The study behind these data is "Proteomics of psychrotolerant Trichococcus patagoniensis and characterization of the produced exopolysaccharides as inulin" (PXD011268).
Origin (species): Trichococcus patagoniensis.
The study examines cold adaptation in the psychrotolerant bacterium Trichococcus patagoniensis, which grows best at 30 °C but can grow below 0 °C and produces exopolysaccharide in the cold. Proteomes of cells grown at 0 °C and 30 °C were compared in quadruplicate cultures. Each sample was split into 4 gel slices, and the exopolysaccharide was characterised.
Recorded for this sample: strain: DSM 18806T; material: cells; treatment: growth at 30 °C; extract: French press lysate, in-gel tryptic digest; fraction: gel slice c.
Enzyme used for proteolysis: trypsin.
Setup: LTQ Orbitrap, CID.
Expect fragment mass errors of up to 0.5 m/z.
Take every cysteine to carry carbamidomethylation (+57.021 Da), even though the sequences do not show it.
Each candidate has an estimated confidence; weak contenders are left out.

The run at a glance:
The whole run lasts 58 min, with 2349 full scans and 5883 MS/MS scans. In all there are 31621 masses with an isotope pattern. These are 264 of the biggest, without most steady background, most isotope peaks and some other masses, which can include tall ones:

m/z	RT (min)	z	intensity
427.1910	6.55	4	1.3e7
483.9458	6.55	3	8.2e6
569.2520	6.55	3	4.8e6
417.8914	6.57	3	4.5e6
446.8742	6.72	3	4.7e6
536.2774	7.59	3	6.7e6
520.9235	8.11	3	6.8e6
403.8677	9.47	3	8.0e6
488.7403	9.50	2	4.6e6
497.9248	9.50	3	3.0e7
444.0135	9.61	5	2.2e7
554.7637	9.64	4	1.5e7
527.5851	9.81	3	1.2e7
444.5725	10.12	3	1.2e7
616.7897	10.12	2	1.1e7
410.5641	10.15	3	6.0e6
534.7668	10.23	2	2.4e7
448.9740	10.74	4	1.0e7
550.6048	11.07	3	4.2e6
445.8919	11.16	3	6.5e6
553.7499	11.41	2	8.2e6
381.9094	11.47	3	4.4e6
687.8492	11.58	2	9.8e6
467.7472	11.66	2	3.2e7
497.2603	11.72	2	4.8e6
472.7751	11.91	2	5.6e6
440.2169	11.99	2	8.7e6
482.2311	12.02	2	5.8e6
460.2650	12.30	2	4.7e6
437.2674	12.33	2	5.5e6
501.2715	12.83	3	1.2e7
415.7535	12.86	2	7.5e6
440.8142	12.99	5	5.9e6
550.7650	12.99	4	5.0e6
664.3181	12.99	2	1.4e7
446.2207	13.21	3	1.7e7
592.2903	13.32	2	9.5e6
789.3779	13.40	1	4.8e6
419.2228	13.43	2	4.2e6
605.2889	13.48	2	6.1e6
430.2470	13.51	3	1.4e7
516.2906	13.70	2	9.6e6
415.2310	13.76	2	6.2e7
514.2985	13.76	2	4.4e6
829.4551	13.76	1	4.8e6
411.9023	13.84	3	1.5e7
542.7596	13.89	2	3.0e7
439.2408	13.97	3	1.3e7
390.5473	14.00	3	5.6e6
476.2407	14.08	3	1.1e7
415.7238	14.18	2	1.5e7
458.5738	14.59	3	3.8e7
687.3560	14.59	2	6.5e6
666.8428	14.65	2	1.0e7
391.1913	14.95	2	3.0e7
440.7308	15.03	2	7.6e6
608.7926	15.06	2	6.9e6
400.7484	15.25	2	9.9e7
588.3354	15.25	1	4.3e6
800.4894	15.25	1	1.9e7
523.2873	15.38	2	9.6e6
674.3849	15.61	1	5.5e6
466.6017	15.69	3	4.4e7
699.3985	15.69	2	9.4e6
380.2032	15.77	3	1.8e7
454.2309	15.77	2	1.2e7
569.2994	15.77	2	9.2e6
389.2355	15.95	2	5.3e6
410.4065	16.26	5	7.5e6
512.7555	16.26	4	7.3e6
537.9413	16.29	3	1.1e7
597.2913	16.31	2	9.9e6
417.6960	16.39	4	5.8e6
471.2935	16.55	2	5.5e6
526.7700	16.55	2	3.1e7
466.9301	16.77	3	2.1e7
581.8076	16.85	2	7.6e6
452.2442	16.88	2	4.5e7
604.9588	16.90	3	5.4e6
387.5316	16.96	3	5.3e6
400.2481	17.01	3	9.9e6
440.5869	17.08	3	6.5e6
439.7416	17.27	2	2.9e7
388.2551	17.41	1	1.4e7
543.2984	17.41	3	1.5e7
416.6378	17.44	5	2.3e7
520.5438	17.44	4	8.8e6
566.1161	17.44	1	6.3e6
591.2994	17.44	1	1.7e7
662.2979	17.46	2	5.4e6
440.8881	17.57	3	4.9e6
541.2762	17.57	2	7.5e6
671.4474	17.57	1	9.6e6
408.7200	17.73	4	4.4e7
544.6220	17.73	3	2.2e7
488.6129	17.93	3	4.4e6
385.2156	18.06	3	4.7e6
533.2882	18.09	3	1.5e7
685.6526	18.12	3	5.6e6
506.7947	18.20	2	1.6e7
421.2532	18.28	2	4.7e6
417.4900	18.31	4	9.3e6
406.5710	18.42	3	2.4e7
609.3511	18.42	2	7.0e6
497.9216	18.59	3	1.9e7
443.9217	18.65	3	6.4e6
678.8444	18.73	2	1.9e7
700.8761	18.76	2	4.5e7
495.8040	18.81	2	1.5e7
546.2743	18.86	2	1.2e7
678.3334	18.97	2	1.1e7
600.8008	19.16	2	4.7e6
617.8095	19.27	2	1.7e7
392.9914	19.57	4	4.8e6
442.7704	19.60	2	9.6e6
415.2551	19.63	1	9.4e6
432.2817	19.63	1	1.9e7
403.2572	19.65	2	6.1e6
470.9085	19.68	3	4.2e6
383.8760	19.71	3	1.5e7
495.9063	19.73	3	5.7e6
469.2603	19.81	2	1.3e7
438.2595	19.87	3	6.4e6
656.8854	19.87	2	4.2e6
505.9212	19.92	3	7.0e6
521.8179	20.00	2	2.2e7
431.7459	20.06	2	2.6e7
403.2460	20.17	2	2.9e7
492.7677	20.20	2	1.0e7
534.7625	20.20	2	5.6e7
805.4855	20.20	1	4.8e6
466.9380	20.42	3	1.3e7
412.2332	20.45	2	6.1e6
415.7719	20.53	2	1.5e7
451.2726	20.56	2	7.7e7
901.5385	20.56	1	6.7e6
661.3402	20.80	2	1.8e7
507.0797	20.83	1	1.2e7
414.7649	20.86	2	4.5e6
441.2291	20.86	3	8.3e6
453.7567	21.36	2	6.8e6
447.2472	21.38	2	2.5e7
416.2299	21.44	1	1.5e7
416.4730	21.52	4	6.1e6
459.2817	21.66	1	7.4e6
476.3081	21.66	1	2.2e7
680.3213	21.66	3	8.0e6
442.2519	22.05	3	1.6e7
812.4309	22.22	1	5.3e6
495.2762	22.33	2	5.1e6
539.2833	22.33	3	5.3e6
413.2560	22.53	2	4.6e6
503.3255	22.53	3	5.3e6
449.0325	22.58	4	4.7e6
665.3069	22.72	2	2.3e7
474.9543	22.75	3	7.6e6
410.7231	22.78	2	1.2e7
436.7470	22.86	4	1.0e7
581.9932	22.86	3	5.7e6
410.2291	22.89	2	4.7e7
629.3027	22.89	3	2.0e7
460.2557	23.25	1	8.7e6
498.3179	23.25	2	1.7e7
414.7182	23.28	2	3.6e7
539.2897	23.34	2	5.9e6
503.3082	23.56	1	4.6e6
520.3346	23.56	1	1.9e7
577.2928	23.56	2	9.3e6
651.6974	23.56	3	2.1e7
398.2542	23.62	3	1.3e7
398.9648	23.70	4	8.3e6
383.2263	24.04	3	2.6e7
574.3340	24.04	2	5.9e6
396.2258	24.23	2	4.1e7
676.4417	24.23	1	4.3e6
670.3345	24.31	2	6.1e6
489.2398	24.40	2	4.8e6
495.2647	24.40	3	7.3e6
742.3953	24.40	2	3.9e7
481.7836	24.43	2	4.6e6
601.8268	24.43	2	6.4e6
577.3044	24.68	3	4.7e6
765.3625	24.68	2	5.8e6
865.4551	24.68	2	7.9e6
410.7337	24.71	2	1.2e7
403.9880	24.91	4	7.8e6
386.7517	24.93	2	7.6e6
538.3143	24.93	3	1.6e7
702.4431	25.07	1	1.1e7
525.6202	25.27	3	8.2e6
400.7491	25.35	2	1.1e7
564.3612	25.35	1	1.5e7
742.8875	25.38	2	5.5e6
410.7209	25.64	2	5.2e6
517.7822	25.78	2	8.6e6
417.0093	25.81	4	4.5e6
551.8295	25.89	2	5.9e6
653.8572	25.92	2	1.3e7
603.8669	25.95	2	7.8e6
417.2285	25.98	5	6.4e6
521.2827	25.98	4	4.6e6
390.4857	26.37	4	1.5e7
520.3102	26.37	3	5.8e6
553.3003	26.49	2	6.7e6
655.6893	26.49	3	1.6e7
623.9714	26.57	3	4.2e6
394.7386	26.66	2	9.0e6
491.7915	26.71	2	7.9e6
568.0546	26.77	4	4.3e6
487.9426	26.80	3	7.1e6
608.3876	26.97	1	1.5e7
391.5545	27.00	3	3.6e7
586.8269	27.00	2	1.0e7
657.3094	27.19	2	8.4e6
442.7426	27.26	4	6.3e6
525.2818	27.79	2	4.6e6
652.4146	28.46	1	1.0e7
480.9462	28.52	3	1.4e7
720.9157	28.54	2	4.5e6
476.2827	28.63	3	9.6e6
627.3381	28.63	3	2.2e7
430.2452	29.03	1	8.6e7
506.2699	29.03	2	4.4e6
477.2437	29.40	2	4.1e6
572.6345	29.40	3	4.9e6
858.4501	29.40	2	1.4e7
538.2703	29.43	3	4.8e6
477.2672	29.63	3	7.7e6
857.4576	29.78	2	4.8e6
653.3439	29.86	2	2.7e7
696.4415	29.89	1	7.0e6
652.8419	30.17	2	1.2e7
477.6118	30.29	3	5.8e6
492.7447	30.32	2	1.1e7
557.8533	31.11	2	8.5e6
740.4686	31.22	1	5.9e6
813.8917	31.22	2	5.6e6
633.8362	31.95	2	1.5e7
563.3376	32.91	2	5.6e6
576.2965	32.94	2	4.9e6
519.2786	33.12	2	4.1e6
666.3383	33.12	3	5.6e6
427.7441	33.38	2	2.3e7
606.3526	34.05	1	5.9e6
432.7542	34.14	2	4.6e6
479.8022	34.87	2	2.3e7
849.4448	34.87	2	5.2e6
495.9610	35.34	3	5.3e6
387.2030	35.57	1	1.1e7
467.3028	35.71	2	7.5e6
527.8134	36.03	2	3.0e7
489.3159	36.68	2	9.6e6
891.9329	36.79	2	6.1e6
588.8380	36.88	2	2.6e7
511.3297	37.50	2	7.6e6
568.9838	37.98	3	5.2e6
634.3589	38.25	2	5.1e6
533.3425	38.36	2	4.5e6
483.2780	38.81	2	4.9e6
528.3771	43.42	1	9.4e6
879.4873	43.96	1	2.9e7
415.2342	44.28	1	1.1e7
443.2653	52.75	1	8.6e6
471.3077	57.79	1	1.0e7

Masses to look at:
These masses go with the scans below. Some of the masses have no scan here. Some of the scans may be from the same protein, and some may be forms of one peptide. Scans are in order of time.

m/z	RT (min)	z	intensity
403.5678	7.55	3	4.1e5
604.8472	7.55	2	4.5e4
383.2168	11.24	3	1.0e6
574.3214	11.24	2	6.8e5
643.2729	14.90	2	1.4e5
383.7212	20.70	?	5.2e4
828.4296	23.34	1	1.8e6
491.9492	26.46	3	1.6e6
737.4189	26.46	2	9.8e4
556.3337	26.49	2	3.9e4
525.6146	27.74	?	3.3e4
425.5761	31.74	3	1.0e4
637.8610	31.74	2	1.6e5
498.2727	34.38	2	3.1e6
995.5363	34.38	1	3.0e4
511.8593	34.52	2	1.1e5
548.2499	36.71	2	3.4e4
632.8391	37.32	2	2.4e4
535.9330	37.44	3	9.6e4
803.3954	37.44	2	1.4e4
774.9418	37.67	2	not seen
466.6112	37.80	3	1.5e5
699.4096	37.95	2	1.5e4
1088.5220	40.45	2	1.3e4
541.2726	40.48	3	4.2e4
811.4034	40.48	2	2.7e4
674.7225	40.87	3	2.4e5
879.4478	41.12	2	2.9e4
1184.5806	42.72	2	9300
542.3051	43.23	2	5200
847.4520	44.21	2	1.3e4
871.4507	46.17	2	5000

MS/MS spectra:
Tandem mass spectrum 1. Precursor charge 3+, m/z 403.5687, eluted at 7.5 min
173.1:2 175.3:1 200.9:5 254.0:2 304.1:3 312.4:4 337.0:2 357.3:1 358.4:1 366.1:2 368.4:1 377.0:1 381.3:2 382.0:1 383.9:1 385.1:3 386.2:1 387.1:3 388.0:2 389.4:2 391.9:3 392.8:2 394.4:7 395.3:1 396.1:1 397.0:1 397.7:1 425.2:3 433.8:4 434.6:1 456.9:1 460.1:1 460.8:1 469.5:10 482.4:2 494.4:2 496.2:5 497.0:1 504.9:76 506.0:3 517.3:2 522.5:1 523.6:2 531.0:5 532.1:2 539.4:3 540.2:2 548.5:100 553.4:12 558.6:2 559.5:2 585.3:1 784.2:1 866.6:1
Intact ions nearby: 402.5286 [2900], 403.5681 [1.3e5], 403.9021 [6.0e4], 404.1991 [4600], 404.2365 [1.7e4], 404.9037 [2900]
Assignments: 173.1: a2 | 200.9: b2 | 425.2: y3 | 433.8: y7++ | 469.5: y8++ | 496.2: y4 | 497.0: y4 M+1 | 504.9: y9++ | 539.4: y10-H2O++ | 548.5: y10++
Sequences that fit:
#1 ISAANKQAIHR	99%

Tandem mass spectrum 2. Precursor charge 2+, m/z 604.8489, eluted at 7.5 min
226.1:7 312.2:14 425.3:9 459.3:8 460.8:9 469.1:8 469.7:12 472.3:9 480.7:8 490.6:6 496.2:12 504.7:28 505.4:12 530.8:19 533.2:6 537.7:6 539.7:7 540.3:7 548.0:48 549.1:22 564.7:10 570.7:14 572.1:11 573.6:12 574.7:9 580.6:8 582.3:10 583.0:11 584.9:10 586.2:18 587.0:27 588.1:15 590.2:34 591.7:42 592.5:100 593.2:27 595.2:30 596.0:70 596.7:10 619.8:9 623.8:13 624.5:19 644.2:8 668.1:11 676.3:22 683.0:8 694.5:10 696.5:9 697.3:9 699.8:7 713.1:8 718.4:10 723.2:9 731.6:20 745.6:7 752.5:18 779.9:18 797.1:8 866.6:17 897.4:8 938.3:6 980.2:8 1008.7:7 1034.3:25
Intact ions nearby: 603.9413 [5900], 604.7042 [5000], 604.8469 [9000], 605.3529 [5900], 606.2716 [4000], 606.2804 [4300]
Assignments: 312.2: y2 | 425.3: y3 | 496.2: y4 | 596.0: precursor-H2O++ | 624.5: y5 | 696.5: b7-NH3 | 752.5: y6 | 866.6: y7 | 897.4: b9 | 1008.7: y9
Sequences that fit:
#1 ISAANKQAIHR	99%

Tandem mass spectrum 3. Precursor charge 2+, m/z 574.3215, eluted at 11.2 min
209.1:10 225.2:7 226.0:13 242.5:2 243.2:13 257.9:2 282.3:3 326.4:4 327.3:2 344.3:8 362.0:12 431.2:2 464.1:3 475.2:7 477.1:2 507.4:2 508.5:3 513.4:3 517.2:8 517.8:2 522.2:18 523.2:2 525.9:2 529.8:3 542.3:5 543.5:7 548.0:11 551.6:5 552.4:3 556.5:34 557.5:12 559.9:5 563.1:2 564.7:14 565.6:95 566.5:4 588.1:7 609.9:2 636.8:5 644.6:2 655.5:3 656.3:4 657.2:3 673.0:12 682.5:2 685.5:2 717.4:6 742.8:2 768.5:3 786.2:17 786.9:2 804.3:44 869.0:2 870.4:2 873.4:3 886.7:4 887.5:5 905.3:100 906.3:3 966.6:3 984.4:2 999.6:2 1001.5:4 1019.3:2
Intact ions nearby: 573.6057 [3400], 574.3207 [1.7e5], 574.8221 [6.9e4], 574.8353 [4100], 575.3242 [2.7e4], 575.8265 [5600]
Assignments: 226.0: b2-NH3 | 243.2: b2 | 257.9: y2-NH3 | 362.0: y3 | 431.2: b4 | 475.2: y4 | 517.2: y9++ | 565.6: precursor-H2O++ | 588.1: y5 | 656.3: b6-NH3 | 673.0: b6 | 717.4: y6 | 786.2: b7 | 804.3: y7 | 873.4: b8 | 905.3: y8 | 906.3: y8 M+1 | 1001.5: b9
Sequences that fit:
#1 NKTSEIISQK	99%

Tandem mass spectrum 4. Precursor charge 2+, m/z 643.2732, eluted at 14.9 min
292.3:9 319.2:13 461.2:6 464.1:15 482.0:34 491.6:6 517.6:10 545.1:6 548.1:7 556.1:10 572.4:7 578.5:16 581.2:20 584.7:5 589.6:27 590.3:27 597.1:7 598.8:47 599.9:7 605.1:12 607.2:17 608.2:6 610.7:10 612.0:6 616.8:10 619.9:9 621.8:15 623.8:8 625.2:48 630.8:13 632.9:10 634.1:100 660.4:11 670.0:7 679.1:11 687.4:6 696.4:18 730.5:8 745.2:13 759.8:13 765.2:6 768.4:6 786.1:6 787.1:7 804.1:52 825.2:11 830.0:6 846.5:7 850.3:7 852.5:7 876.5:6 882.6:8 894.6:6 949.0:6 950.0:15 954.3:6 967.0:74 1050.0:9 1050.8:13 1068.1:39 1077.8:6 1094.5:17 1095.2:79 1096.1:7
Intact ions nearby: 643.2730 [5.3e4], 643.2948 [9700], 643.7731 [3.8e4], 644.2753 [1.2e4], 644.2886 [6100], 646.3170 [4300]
Assignments: 319.2: y3 | 461.2: b4 | 464.1: y4-H2O | 482.0: y4 | 581.2: y5 | 598.8: b10++ | 634.1: precursor-H2O++ | 679.1: y6-NH3 | 696.4: y6 | 786.1: b7-H2O | 787.1: b7-NH3 | 804.1: b7 | 825.2: y7 | 950.0: b8-NH3 | 954.3: y8 | 967.0: b8 | 1068.1: y9 | 1095.2: b9 | 1096.1: b9 M+1
Sequences that fit:
#1 GCNEEDVYKTA	99%

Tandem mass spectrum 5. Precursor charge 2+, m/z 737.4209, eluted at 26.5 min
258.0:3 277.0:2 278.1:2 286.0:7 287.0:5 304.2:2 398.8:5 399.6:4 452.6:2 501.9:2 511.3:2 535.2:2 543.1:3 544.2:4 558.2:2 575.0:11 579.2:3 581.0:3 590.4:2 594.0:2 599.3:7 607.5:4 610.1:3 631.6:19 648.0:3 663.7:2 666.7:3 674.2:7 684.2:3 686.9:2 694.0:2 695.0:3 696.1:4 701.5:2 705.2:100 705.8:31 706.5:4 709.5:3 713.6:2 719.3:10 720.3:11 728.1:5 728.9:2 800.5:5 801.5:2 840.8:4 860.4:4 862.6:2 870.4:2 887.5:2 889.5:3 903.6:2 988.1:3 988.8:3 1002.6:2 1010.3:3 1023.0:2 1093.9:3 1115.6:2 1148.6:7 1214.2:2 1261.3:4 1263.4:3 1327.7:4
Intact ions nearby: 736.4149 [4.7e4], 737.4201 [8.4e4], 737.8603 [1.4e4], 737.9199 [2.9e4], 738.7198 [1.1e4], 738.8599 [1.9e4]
Assignments: 575.0: y10++ | 631.6: y11++ | 674.2: y6 | 800.5: b7 | 801.5: b7 M+1 | 870.4: y8-NH3 | 887.5: y8 | 1148.6: y10 | 1327.7: b12
Sequences that fit:
#1 IVLCTGRPLM[+15.9949]GIK	99%

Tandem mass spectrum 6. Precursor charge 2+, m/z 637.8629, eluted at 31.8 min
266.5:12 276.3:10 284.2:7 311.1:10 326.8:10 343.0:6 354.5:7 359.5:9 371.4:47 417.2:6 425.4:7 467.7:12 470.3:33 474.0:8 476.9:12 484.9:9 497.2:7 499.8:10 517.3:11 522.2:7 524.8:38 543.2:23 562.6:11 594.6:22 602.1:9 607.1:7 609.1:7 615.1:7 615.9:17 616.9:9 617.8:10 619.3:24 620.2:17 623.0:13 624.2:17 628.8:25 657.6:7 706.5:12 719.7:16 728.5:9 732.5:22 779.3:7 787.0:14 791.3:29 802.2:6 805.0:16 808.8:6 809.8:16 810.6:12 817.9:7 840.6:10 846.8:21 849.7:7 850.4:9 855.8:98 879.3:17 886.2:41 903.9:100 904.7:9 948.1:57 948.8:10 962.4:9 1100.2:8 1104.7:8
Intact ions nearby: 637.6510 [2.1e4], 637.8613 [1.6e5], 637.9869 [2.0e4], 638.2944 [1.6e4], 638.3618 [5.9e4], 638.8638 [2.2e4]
Assignments: 371.4: y3 | 470.3: y4 | 543.2: b6 | 624.2: b7-H2O | 628.8: precursor-H2O++ | 732.5: y6 | 948.1: y8 | 1104.7: y10
Sequences that fit:
#1 GLGVSEVYVPVR	99%

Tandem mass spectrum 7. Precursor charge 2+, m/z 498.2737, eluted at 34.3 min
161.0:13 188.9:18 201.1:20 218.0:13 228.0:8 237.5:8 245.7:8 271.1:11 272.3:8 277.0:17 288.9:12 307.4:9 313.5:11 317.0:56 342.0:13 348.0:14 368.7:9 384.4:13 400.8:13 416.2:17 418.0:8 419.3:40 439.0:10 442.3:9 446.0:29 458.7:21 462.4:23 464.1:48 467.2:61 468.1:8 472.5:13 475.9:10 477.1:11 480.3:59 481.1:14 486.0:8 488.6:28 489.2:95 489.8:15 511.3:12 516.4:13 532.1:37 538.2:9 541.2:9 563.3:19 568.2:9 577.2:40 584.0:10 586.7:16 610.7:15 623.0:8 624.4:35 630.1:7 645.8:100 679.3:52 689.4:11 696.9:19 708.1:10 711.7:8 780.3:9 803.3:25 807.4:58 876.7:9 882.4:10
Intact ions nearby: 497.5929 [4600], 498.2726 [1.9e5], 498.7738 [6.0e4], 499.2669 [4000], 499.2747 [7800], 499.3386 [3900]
Assignments: 161.0: a2 | 188.9: b2 | 218.0: a3 | 228.0: b3-H2O | 245.7: b3 | 271.1: y2-NH3 | 317.0: b4 | 419.3: y3 | 446.0: b5-H2O | 464.1: b5 | 489.2: precursor-H2O++ | 532.1: y4 | 577.2: b6 | 679.3: y5 | 708.1: b7 | 803.3: b8-H2O | 807.4: y7
Sequences that fit:
#1 TSGAFIMLR	99%

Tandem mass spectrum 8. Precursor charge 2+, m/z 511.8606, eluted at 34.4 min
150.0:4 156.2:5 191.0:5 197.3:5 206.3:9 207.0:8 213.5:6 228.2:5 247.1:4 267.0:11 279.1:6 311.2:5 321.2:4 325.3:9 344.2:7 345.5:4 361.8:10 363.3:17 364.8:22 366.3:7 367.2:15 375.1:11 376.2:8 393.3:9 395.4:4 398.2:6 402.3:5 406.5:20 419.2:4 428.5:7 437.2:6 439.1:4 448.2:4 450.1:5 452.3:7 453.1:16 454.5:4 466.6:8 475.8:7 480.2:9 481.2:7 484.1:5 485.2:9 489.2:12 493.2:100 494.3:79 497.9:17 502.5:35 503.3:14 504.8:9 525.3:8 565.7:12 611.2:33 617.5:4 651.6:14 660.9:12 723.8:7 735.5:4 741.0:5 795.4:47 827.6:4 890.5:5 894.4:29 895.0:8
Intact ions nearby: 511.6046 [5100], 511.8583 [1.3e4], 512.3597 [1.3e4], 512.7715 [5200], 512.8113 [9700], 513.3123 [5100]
Assignments: 398.2: y7++ | 497.9: y4 | 502.5: precursor-H2O++ | 525.3: b5 | 611.2: y5 | 735.5: b7 | 795.4: y7 | 894.4: y8
Sequences that fit:
#1 KVAIIPILR	95%

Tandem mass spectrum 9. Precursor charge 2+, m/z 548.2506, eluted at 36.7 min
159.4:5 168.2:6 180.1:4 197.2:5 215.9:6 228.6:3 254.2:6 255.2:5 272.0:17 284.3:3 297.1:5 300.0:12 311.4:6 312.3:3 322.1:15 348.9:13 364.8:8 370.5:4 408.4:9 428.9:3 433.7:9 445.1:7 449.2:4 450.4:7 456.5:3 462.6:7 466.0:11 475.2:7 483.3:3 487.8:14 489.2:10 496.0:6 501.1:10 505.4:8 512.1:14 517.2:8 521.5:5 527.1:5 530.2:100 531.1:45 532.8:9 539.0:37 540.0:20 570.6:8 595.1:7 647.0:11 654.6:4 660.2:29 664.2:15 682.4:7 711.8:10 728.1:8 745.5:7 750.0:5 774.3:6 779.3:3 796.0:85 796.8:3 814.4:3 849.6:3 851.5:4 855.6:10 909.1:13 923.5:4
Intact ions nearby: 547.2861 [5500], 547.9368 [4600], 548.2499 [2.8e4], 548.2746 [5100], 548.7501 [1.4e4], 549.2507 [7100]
Assignments: 272.0: a2 | 300.0: b2 | 501.1: b4 | 539.0: precursor-H2O++ | 595.1: y4 | 647.0: b5-NH3 | 664.2: b5 | 796.0: y6 | 796.8: y6 M+1 | 909.1: y7
Sequences that fit:
#1 WLNSYFEH	95%

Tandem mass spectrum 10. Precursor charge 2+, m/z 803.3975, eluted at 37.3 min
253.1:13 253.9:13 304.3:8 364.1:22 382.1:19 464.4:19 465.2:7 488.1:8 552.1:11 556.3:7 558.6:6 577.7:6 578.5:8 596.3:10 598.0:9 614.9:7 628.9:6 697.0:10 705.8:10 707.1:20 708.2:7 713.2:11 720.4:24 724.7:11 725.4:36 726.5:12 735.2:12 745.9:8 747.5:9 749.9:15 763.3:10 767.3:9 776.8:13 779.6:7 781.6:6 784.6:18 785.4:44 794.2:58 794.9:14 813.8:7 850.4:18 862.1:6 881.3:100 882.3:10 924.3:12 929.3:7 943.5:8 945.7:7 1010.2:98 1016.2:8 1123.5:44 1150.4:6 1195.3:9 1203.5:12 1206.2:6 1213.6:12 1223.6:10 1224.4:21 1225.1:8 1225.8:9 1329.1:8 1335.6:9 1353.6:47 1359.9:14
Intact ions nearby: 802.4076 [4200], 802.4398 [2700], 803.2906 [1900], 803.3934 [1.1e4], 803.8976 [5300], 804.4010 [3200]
Assignments: 253.1: b2 | 364.1: b3-H2O | 382.1: b3 | 556.3: y4 | 578.5: b5-H2O | 596.3: b5 | 707.1: b6-H2O | 708.2: b6-H2O M+1 | 725.4: b6 | 726.5: b6 M+1 | 745.9: y12++ | 767.3: y6-NH3 | 784.6: y6 | 794.2: precursor-H2O++ | 881.3: y7 | 882.3: y7 M+1 | 1010.2: y8 | 1123.5: y9 | 1213.6: b10 | 1224.4: y10 | 1335.6: y11-H2O | 1353.6: y11
Sequences that fit:
#1 DHETLEPVEYFVK	99%

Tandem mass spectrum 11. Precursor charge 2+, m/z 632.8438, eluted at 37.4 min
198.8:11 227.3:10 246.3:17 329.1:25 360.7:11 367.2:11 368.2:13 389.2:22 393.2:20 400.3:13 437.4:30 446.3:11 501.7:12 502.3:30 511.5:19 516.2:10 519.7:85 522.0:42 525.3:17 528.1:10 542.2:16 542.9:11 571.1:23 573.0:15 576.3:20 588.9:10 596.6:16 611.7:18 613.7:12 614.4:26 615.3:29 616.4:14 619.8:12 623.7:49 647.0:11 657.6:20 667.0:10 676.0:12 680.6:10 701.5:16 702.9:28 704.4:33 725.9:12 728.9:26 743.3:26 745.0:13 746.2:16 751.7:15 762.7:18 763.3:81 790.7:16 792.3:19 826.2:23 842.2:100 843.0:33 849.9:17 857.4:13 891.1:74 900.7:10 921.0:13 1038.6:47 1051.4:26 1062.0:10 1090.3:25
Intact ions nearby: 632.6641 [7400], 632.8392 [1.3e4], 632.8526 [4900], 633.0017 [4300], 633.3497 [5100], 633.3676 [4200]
Assignments: 393.2: y3 | 446.3: y7++ | 502.3: b4 | 519.7: y8++ | 522.0: y4 | 576.3: y9++ | 623.7: precursor-H2O++ | 743.3: b6 | 746.2: y6-NH3 | 763.3: y6 | 891.1: y7 | 1038.6: y8 | 1090.3: b9
Sequences that fit:
#1 LLFQQLEM[+15.9949]AR	99%

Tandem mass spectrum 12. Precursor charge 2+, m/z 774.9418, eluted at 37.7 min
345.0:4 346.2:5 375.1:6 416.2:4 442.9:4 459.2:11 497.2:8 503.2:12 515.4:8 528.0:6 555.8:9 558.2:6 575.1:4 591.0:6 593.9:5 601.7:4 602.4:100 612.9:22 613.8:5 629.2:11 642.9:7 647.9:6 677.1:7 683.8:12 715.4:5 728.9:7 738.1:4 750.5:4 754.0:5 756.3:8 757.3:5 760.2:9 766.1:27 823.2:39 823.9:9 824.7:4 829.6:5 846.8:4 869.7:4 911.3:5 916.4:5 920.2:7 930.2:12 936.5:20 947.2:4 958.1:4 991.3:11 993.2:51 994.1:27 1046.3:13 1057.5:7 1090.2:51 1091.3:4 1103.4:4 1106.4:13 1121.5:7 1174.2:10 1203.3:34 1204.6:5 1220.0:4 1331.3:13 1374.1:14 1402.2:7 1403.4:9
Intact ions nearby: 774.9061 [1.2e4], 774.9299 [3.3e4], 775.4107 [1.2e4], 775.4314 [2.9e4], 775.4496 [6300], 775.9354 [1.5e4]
Assignments: 442.9: b4 | 459.2: y4 | 497.2: y10++ | 528.0: a5 | 555.8: b5 | 558.2: y5 | 602.4: y12++ or b12++ | 612.9: b6 | 613.8: b6 M+1 | 629.2: y6 | 683.8: y13++ | 823.2: y8 | 920.2: b9 | 936.5: y9 | 991.3: b10 | 993.2: y10 | 994.1: y10 M+1 | 1090.2: b11 | 1091.3: b11 M+1 | 1106.4: y11 | 1203.3: y12 or b12 | 1331.3: b13
Sequences that fit:
#1 [-17.0265]-QAYPLGLGHAVLQAK	90%

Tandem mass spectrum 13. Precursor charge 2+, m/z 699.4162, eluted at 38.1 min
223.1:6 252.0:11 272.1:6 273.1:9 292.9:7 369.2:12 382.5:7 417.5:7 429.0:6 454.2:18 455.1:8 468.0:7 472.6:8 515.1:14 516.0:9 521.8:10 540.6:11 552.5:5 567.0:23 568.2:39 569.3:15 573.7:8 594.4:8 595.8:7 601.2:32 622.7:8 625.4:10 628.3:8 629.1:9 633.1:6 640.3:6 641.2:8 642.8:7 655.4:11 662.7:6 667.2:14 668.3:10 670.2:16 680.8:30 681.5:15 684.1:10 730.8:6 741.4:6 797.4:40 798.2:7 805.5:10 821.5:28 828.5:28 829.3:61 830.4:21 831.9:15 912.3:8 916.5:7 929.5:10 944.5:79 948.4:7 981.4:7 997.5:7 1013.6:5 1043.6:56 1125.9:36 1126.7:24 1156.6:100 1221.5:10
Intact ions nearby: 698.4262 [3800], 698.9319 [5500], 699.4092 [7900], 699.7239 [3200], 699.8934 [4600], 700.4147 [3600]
Assignments: 272.1: y2 | 454.2: b4 | 601.2: b5 | 642.8: y11++ | 681.5: b6-NH3 | 797.4: y7 | 798.2: y7 M+1 | 944.5: y8 | 997.5: b9 | 1043.6: y9 | 1156.6: y10
Sequences that fit:
#1 IKIVFPEGLEPR	99%

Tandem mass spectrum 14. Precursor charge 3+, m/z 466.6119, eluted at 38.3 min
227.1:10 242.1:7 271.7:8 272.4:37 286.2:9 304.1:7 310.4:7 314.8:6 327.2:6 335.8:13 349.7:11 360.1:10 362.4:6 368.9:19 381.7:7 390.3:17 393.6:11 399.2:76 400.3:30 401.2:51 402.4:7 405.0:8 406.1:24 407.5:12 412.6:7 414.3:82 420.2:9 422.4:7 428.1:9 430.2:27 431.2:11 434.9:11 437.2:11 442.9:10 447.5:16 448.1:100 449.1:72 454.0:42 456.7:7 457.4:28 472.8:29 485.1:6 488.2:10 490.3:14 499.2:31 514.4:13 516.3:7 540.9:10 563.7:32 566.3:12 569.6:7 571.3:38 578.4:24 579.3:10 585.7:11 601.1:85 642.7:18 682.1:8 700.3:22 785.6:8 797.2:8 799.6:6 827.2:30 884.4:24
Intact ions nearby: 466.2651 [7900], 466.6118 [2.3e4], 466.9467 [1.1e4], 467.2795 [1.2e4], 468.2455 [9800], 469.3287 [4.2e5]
Same neutral mass as scan 13, at another charge and at about the same time. Shared peaks include scan 13's b4, b5, y2, y7 and y11++.
Assignments: 242.1: b2 | 272.4: y2 | 286.2: y5++ | 327.2: a3 | 349.7: b6++ | 399.2: y7++ | 401.2: y3 | 402.4: y3 M+1 | 414.3: b7++ | 437.2: b4-NH3 | 442.9: b8++ | 454.0: b4 | 472.8: y8++ | 490.3: b9-H2O++ | 499.2: b9++ | 563.7: b10++ | 571.3: y5 | 601.1: b5 | 642.7: y11++ | 700.3: y6 | 797.2: y7 | 827.2: b7 | 884.4: b8
Sequences that fit:
#1 IKIVFPEGLEPR	99%

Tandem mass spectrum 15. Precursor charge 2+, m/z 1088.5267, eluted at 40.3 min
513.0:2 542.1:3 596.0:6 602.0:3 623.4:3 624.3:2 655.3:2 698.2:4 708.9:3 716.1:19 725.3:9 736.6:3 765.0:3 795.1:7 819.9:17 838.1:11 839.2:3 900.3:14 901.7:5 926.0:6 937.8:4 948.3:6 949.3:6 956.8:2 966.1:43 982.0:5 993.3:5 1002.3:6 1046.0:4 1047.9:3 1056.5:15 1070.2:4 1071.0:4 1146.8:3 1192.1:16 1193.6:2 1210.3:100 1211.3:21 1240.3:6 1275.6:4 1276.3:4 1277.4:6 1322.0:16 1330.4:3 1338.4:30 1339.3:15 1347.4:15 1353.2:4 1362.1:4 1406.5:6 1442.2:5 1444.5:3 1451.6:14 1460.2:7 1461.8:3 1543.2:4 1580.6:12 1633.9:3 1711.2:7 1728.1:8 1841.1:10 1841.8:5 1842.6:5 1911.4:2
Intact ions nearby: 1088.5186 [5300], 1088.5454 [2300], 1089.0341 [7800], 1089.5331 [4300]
Assignments: 596.0: b5 | 698.2: y6-H2O | 716.1: y6 | 725.3: b6 | 838.1: b7 | 839.2: b7 M+1 | 900.3: y8 | 937.8: y16++ | 948.3: b8-H2O | 949.3: b8-NH3 | 966.1: b8 | 1002.3: y17++ | 1210.3: y11 | 1211.3: y11 M+1 | 1276.3: b11 | 1330.4: b12-NH3 | 1338.4: y12 | 1339.3: y12 M+1 | 1347.4: b12 | 1451.6: y13 | 1580.6: y14 | 1841.8: b16
Sequences that fit:
#1 TAEM[+15.9949]FEIQPNVALM[+15.9949]SFSTK	99%

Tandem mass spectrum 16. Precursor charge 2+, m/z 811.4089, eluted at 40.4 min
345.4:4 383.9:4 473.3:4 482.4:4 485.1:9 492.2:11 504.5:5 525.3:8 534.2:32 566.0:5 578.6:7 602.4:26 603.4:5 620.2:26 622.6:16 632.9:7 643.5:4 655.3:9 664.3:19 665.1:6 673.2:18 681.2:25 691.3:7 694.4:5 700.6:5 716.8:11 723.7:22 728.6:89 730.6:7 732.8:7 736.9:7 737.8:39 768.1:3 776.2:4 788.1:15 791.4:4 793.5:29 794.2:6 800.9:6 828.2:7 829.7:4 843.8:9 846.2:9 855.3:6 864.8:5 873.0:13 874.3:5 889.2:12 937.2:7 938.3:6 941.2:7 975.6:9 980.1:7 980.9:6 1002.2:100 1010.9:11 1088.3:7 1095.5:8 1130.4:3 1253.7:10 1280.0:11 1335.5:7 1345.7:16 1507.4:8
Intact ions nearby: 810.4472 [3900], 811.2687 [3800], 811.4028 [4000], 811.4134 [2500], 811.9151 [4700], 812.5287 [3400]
Assignments: 492.2: y4 | 534.2: b5 | 620.2: y5 | 737.8: b13++ | 768.1: y13++ | 776.2: b7 | 846.2: y7 | 889.2: b8 | 975.6: y8 | 1002.2: b9 | 1345.7: b12
Sequences that fit:
#1 SAEM[+15.9949]VIELLKNTEE	99%

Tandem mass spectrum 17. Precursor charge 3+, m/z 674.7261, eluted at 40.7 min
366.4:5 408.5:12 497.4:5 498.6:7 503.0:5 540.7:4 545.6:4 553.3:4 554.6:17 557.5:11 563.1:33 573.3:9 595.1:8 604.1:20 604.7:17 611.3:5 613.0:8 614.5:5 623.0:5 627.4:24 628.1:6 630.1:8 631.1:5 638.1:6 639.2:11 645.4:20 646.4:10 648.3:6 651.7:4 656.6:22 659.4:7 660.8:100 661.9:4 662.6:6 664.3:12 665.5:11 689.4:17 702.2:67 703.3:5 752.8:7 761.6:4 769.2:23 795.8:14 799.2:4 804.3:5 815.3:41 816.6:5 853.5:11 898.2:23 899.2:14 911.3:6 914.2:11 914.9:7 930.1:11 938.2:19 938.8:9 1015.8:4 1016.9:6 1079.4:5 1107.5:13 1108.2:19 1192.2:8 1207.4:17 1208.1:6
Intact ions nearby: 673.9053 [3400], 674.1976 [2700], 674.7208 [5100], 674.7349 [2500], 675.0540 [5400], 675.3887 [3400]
Assignments: 554.6: b10++ | 563.1: y11++ | 604.1: b11++ | 627.4: y12++ | 628.1: y6-NH3 | 660.8: b12++ | 689.4: b13++ | 702.2: y7 | 703.3: y7 M+1 | 769.2: b7 | 795.8: b15++ | 815.3: y8 | 853.5: b16++ | 898.2: b8 | 899.2: b8 M+1 | 914.2: y9 | 938.2: b18++ | 1107.5: y11-NH3 | 1207.4: b11
Sequences that fit:
#1 LKAEDLVEPIVIGNVDAVK	99%

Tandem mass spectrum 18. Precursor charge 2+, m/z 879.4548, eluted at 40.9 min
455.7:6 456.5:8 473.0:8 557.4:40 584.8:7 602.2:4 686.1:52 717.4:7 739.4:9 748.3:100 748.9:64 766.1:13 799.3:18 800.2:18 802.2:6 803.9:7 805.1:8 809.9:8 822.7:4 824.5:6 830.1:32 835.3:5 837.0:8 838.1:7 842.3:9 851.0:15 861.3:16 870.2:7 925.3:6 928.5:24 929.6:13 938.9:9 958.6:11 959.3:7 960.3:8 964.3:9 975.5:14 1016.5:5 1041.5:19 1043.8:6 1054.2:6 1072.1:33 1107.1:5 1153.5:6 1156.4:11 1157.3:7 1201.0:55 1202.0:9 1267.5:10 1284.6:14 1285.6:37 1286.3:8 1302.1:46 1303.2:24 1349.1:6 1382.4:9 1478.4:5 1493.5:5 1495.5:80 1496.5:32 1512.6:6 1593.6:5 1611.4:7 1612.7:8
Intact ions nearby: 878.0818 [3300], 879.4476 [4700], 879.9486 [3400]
Assignments: 473.0: b4 | 557.4: y5 | 602.2: b5 | 686.1: y6 | 739.4: y13-H2O++ | 748.3: y13++ | 799.3: y7 | 802.2: a7 | 830.1: b7 | 870.2: precursor-H2O++ | 928.5: y8 | 929.6: y8 M+1 | 959.3: b8 | 1041.5: y9 | 1054.2: b9-H2O | 1072.1: b9 | 1156.4: y10 | 1157.3: y10 M+1 | 1201.0: b10 | 1202.0: b10 M+1 | 1267.5: y11-H2O | 1285.6: y11 | 1302.1: b11 | 1303.2: b11 M+1 | 1495.5: y13 | 1496.5: y13 M+1 | 1512.6: b13 | 1593.6: b14-H2O | 1611.4: b14
Sequences that fit:
#1 DM[+15.9949]PLEDIEIETPLVK	99%

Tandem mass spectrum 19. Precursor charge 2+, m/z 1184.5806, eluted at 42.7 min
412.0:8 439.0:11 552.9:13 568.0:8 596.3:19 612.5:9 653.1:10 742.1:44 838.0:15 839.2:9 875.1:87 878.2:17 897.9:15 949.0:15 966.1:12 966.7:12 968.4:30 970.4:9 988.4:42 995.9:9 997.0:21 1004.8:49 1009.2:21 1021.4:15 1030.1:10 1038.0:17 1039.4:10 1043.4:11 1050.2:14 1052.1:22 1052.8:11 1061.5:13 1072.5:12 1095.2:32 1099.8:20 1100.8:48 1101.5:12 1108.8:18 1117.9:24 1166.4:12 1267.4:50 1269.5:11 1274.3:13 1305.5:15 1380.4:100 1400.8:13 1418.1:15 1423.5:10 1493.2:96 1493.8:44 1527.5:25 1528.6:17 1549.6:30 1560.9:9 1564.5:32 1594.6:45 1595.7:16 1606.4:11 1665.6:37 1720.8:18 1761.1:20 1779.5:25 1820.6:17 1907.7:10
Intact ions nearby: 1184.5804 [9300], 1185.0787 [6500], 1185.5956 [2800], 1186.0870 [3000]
Assignments: 875.1: y8 | 988.4: y9 | 1004.8: b18++ | 1061.5: b19++ | 1095.2: b9 | 1101.5: y10 | 1117.9: b20++ | 1267.4: b11 | 1380.4: b12 | 1564.5: y14 | 1594.6: b14 | 1595.7: b14 M+1 | 1665.6: b15 | 1779.5: b16 | 1907.7: b17 or y17
Sequences that fit:
#1 GCNEEDVYKTAIITANQTLLD	99%

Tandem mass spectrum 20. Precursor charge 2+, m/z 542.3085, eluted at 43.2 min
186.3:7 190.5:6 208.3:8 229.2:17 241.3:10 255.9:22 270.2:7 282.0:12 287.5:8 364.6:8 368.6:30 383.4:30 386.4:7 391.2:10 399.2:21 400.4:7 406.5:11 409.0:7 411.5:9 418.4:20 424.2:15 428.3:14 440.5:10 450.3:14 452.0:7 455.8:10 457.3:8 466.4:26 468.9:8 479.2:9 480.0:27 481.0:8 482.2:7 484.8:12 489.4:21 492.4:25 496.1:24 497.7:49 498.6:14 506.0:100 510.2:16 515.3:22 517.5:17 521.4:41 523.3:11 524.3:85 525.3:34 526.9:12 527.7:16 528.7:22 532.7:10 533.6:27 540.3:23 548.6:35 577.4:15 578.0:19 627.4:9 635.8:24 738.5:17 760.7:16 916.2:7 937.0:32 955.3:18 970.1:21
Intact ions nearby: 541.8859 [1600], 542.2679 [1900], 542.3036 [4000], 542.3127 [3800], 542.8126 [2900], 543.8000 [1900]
Assignments: none made
Sequences that fit: no confident match

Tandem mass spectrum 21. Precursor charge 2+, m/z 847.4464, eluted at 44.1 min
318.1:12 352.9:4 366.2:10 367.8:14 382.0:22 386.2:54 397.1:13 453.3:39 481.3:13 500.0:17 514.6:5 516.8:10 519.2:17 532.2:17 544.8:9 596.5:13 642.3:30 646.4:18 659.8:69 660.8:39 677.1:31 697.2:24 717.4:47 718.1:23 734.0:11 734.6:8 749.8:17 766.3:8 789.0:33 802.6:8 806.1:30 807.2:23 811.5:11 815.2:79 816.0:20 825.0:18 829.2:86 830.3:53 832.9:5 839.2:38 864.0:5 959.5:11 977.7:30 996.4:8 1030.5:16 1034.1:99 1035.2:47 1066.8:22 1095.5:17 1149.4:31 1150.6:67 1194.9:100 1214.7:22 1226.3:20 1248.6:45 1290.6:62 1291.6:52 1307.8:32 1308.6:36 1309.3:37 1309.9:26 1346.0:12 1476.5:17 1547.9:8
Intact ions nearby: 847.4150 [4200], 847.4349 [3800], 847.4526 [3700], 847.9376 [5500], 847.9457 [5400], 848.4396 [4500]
Assignments: 386.2: y4 | 481.3: y5-H2O | 642.3: b7-H2O | 646.4: y6 | 717.4: y7 | 718.1: y14-H2O++ | 839.2: precursor-NH3++ | 959.5: b10-H2O | 977.7: y9 | 1030.5: b11-H2O | 1149.4: y11 | 1248.6: y12 | 1290.6: b13-H2O | 1291.6: b13-H2O M+1 | 1308.6: b13 | 1476.5: b15
Sequences that fit:
#1 AGLGM[+15.9949]VDGFLAM[+15.9949]LPAAK	90%

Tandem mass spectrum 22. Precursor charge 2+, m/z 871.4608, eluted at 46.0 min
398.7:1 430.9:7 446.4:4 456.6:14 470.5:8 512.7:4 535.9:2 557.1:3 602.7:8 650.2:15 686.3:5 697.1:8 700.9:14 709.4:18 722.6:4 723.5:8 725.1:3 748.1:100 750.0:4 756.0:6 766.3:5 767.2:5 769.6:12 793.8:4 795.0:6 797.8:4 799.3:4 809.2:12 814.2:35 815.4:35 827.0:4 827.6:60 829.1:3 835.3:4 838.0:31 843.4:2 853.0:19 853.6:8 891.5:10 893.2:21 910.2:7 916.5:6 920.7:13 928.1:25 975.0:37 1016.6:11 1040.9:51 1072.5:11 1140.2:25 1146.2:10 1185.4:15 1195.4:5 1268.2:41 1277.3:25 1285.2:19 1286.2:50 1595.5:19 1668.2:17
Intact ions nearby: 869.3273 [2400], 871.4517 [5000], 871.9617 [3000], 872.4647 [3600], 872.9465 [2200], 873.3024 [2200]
Compared with scan 18, this peptide measures about 15.99 Da lighter. Shared peaks include that scan's y5, y6, y7, y8 and y13++. Shifted by that mass: that scan's b7 to 814.2, b10 to 1185.4, b11 to 1286.2, b14 to 1595.5.
Assignments: 557.1: y5 | 686.3: y6 | 700.9: b6 | 748.1: y13++ | 799.3: y7 | 814.2: b7 | 910.2: y8-H2O | 928.1: y8 | 1185.4: b10 | 1268.2: b11-H2O | 1286.2: b11 | 1595.5: b14
Sequences that fit:
#1 DMPLEDIEIETPLVK	90%

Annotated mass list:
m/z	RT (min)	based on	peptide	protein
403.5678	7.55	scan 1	ISAANKQAIHR	Sugar-phosphatase (A0A2T5IAF7)
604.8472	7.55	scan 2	ISAANKQAIHR	Sugar-phosphatase (A0A2T5IAF7)
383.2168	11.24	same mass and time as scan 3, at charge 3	NKTSEIISQK	Sugar-phosphatase (A0A2T5IAF7)
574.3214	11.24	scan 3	NKTSEIISQK	Sugar-phosphatase (A0A2T5IAF7)
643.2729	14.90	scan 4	GCNEEDVYKTA	Phosphate acetyltransferase (A0A2T5IBR3)
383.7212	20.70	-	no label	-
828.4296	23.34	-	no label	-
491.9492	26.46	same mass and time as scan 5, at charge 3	IVLCTGRPLM[+15.9949]GIK	Sugar-phosphatase (A0A2T5IAF7)
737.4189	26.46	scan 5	IVLCTGRPLM[+15.9949]GIK	Sugar-phosphatase (A0A2T5IAF7)
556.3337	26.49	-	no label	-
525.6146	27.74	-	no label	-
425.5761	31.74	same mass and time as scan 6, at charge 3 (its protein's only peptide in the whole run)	GLGVSEVYVPVR	Rod shape determining protein RodA (A0A2T5IIR6) (rests on one peptide)
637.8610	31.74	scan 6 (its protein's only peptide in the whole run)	GLGVSEVYVPVR	Rod shape determining protein RodA (A0A2T5IIR6) (rests on one peptide)
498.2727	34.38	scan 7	TSGAFIMLR	Phosphate acetyltransferase (A0A2T5IBR3)
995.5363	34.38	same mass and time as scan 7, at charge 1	TSGAFIMLR	Phosphate acetyltransferase (A0A2T5IBR3)
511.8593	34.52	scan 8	KVAIIPILR	upp
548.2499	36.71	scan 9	WLNSYFEH	Peptidase M50-like protein (A0A2T5IR82)
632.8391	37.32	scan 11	LLFQQLEM[+15.9949]AR	Peptidase M50-like protein (A0A2T5IR82)
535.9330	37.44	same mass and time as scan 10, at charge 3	DHETLEPVEYFVK	upp
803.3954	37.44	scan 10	DHETLEPVEYFVK	upp
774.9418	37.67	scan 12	[-17.0265]-QAYPLGLGHAVLQAK	UTP--glucose-1-phosphate uridylyltransferase (A0A2T5IQ49)
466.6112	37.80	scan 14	IKIVFPEGLEPR	Phosphate acetyltransferase (A0A2T5IBR3)
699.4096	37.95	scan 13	IKIVFPEGLEPR	Phosphate acetyltransferase (A0A2T5IBR3)
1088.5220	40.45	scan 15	TAEM[+15.9949]FEIQPNVALM[+15.9949]SFSTK	Phosphate acetyltransferase (A0A2T5IBR3)
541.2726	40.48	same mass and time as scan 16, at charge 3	SAEM[+15.9949]VIELLKNTEE	mtnN
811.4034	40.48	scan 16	SAEM[+15.9949]VIELLKNTEE	mtnN
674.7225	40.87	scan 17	LKAEDLVEPIVIGNVDAVK	Phosphate acetyltransferase (A0A2T5IBR3)
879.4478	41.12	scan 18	DM[+15.9949]PLEDIEIETPLVK	upp
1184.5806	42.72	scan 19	GCNEEDVYKTAIITANQTLLD	Phosphate acetyltransferase (A0A2T5IBR3)
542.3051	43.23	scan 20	no label	-
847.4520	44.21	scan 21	AGLGM[+15.9949]VDGFLAM[+15.9949]LPAAK	upp
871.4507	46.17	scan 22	DMPLEDIEIETPLVK	upp

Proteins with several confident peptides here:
- Scans 1, 2, 3 and 5: 3 peptides of Sugar-phosphatase (C8U37_12617, A0A2T5IAF7). These scans cover residues 20-30, 38-50 and 76-85 of its 270 residues.
- Scans 4, 7, 13, 14, 15, 17 and 19: 6 peptides of Phosphate acetyltransferase (C8U37_12332, A0A2T5IBR3). These scans cover residues 53-64, 72-90, 185-193, 224-242 and 341-361 of its 361 residues.
- Scans 8, 10, 18, 21 and 22: 4 peptides of Uracil phosphoribosyltransferase (upp, A0A2T5IN55). These scans cover residues 41-55, 65-90 and 99-111 of its 205 residues.
- Scans 9 and 11: 2 peptides of Peptidase M50-like protein (C8U37_101171, A0A2T5IR82). These scans cover residues 191-200 and 356-363 of its 363 residues.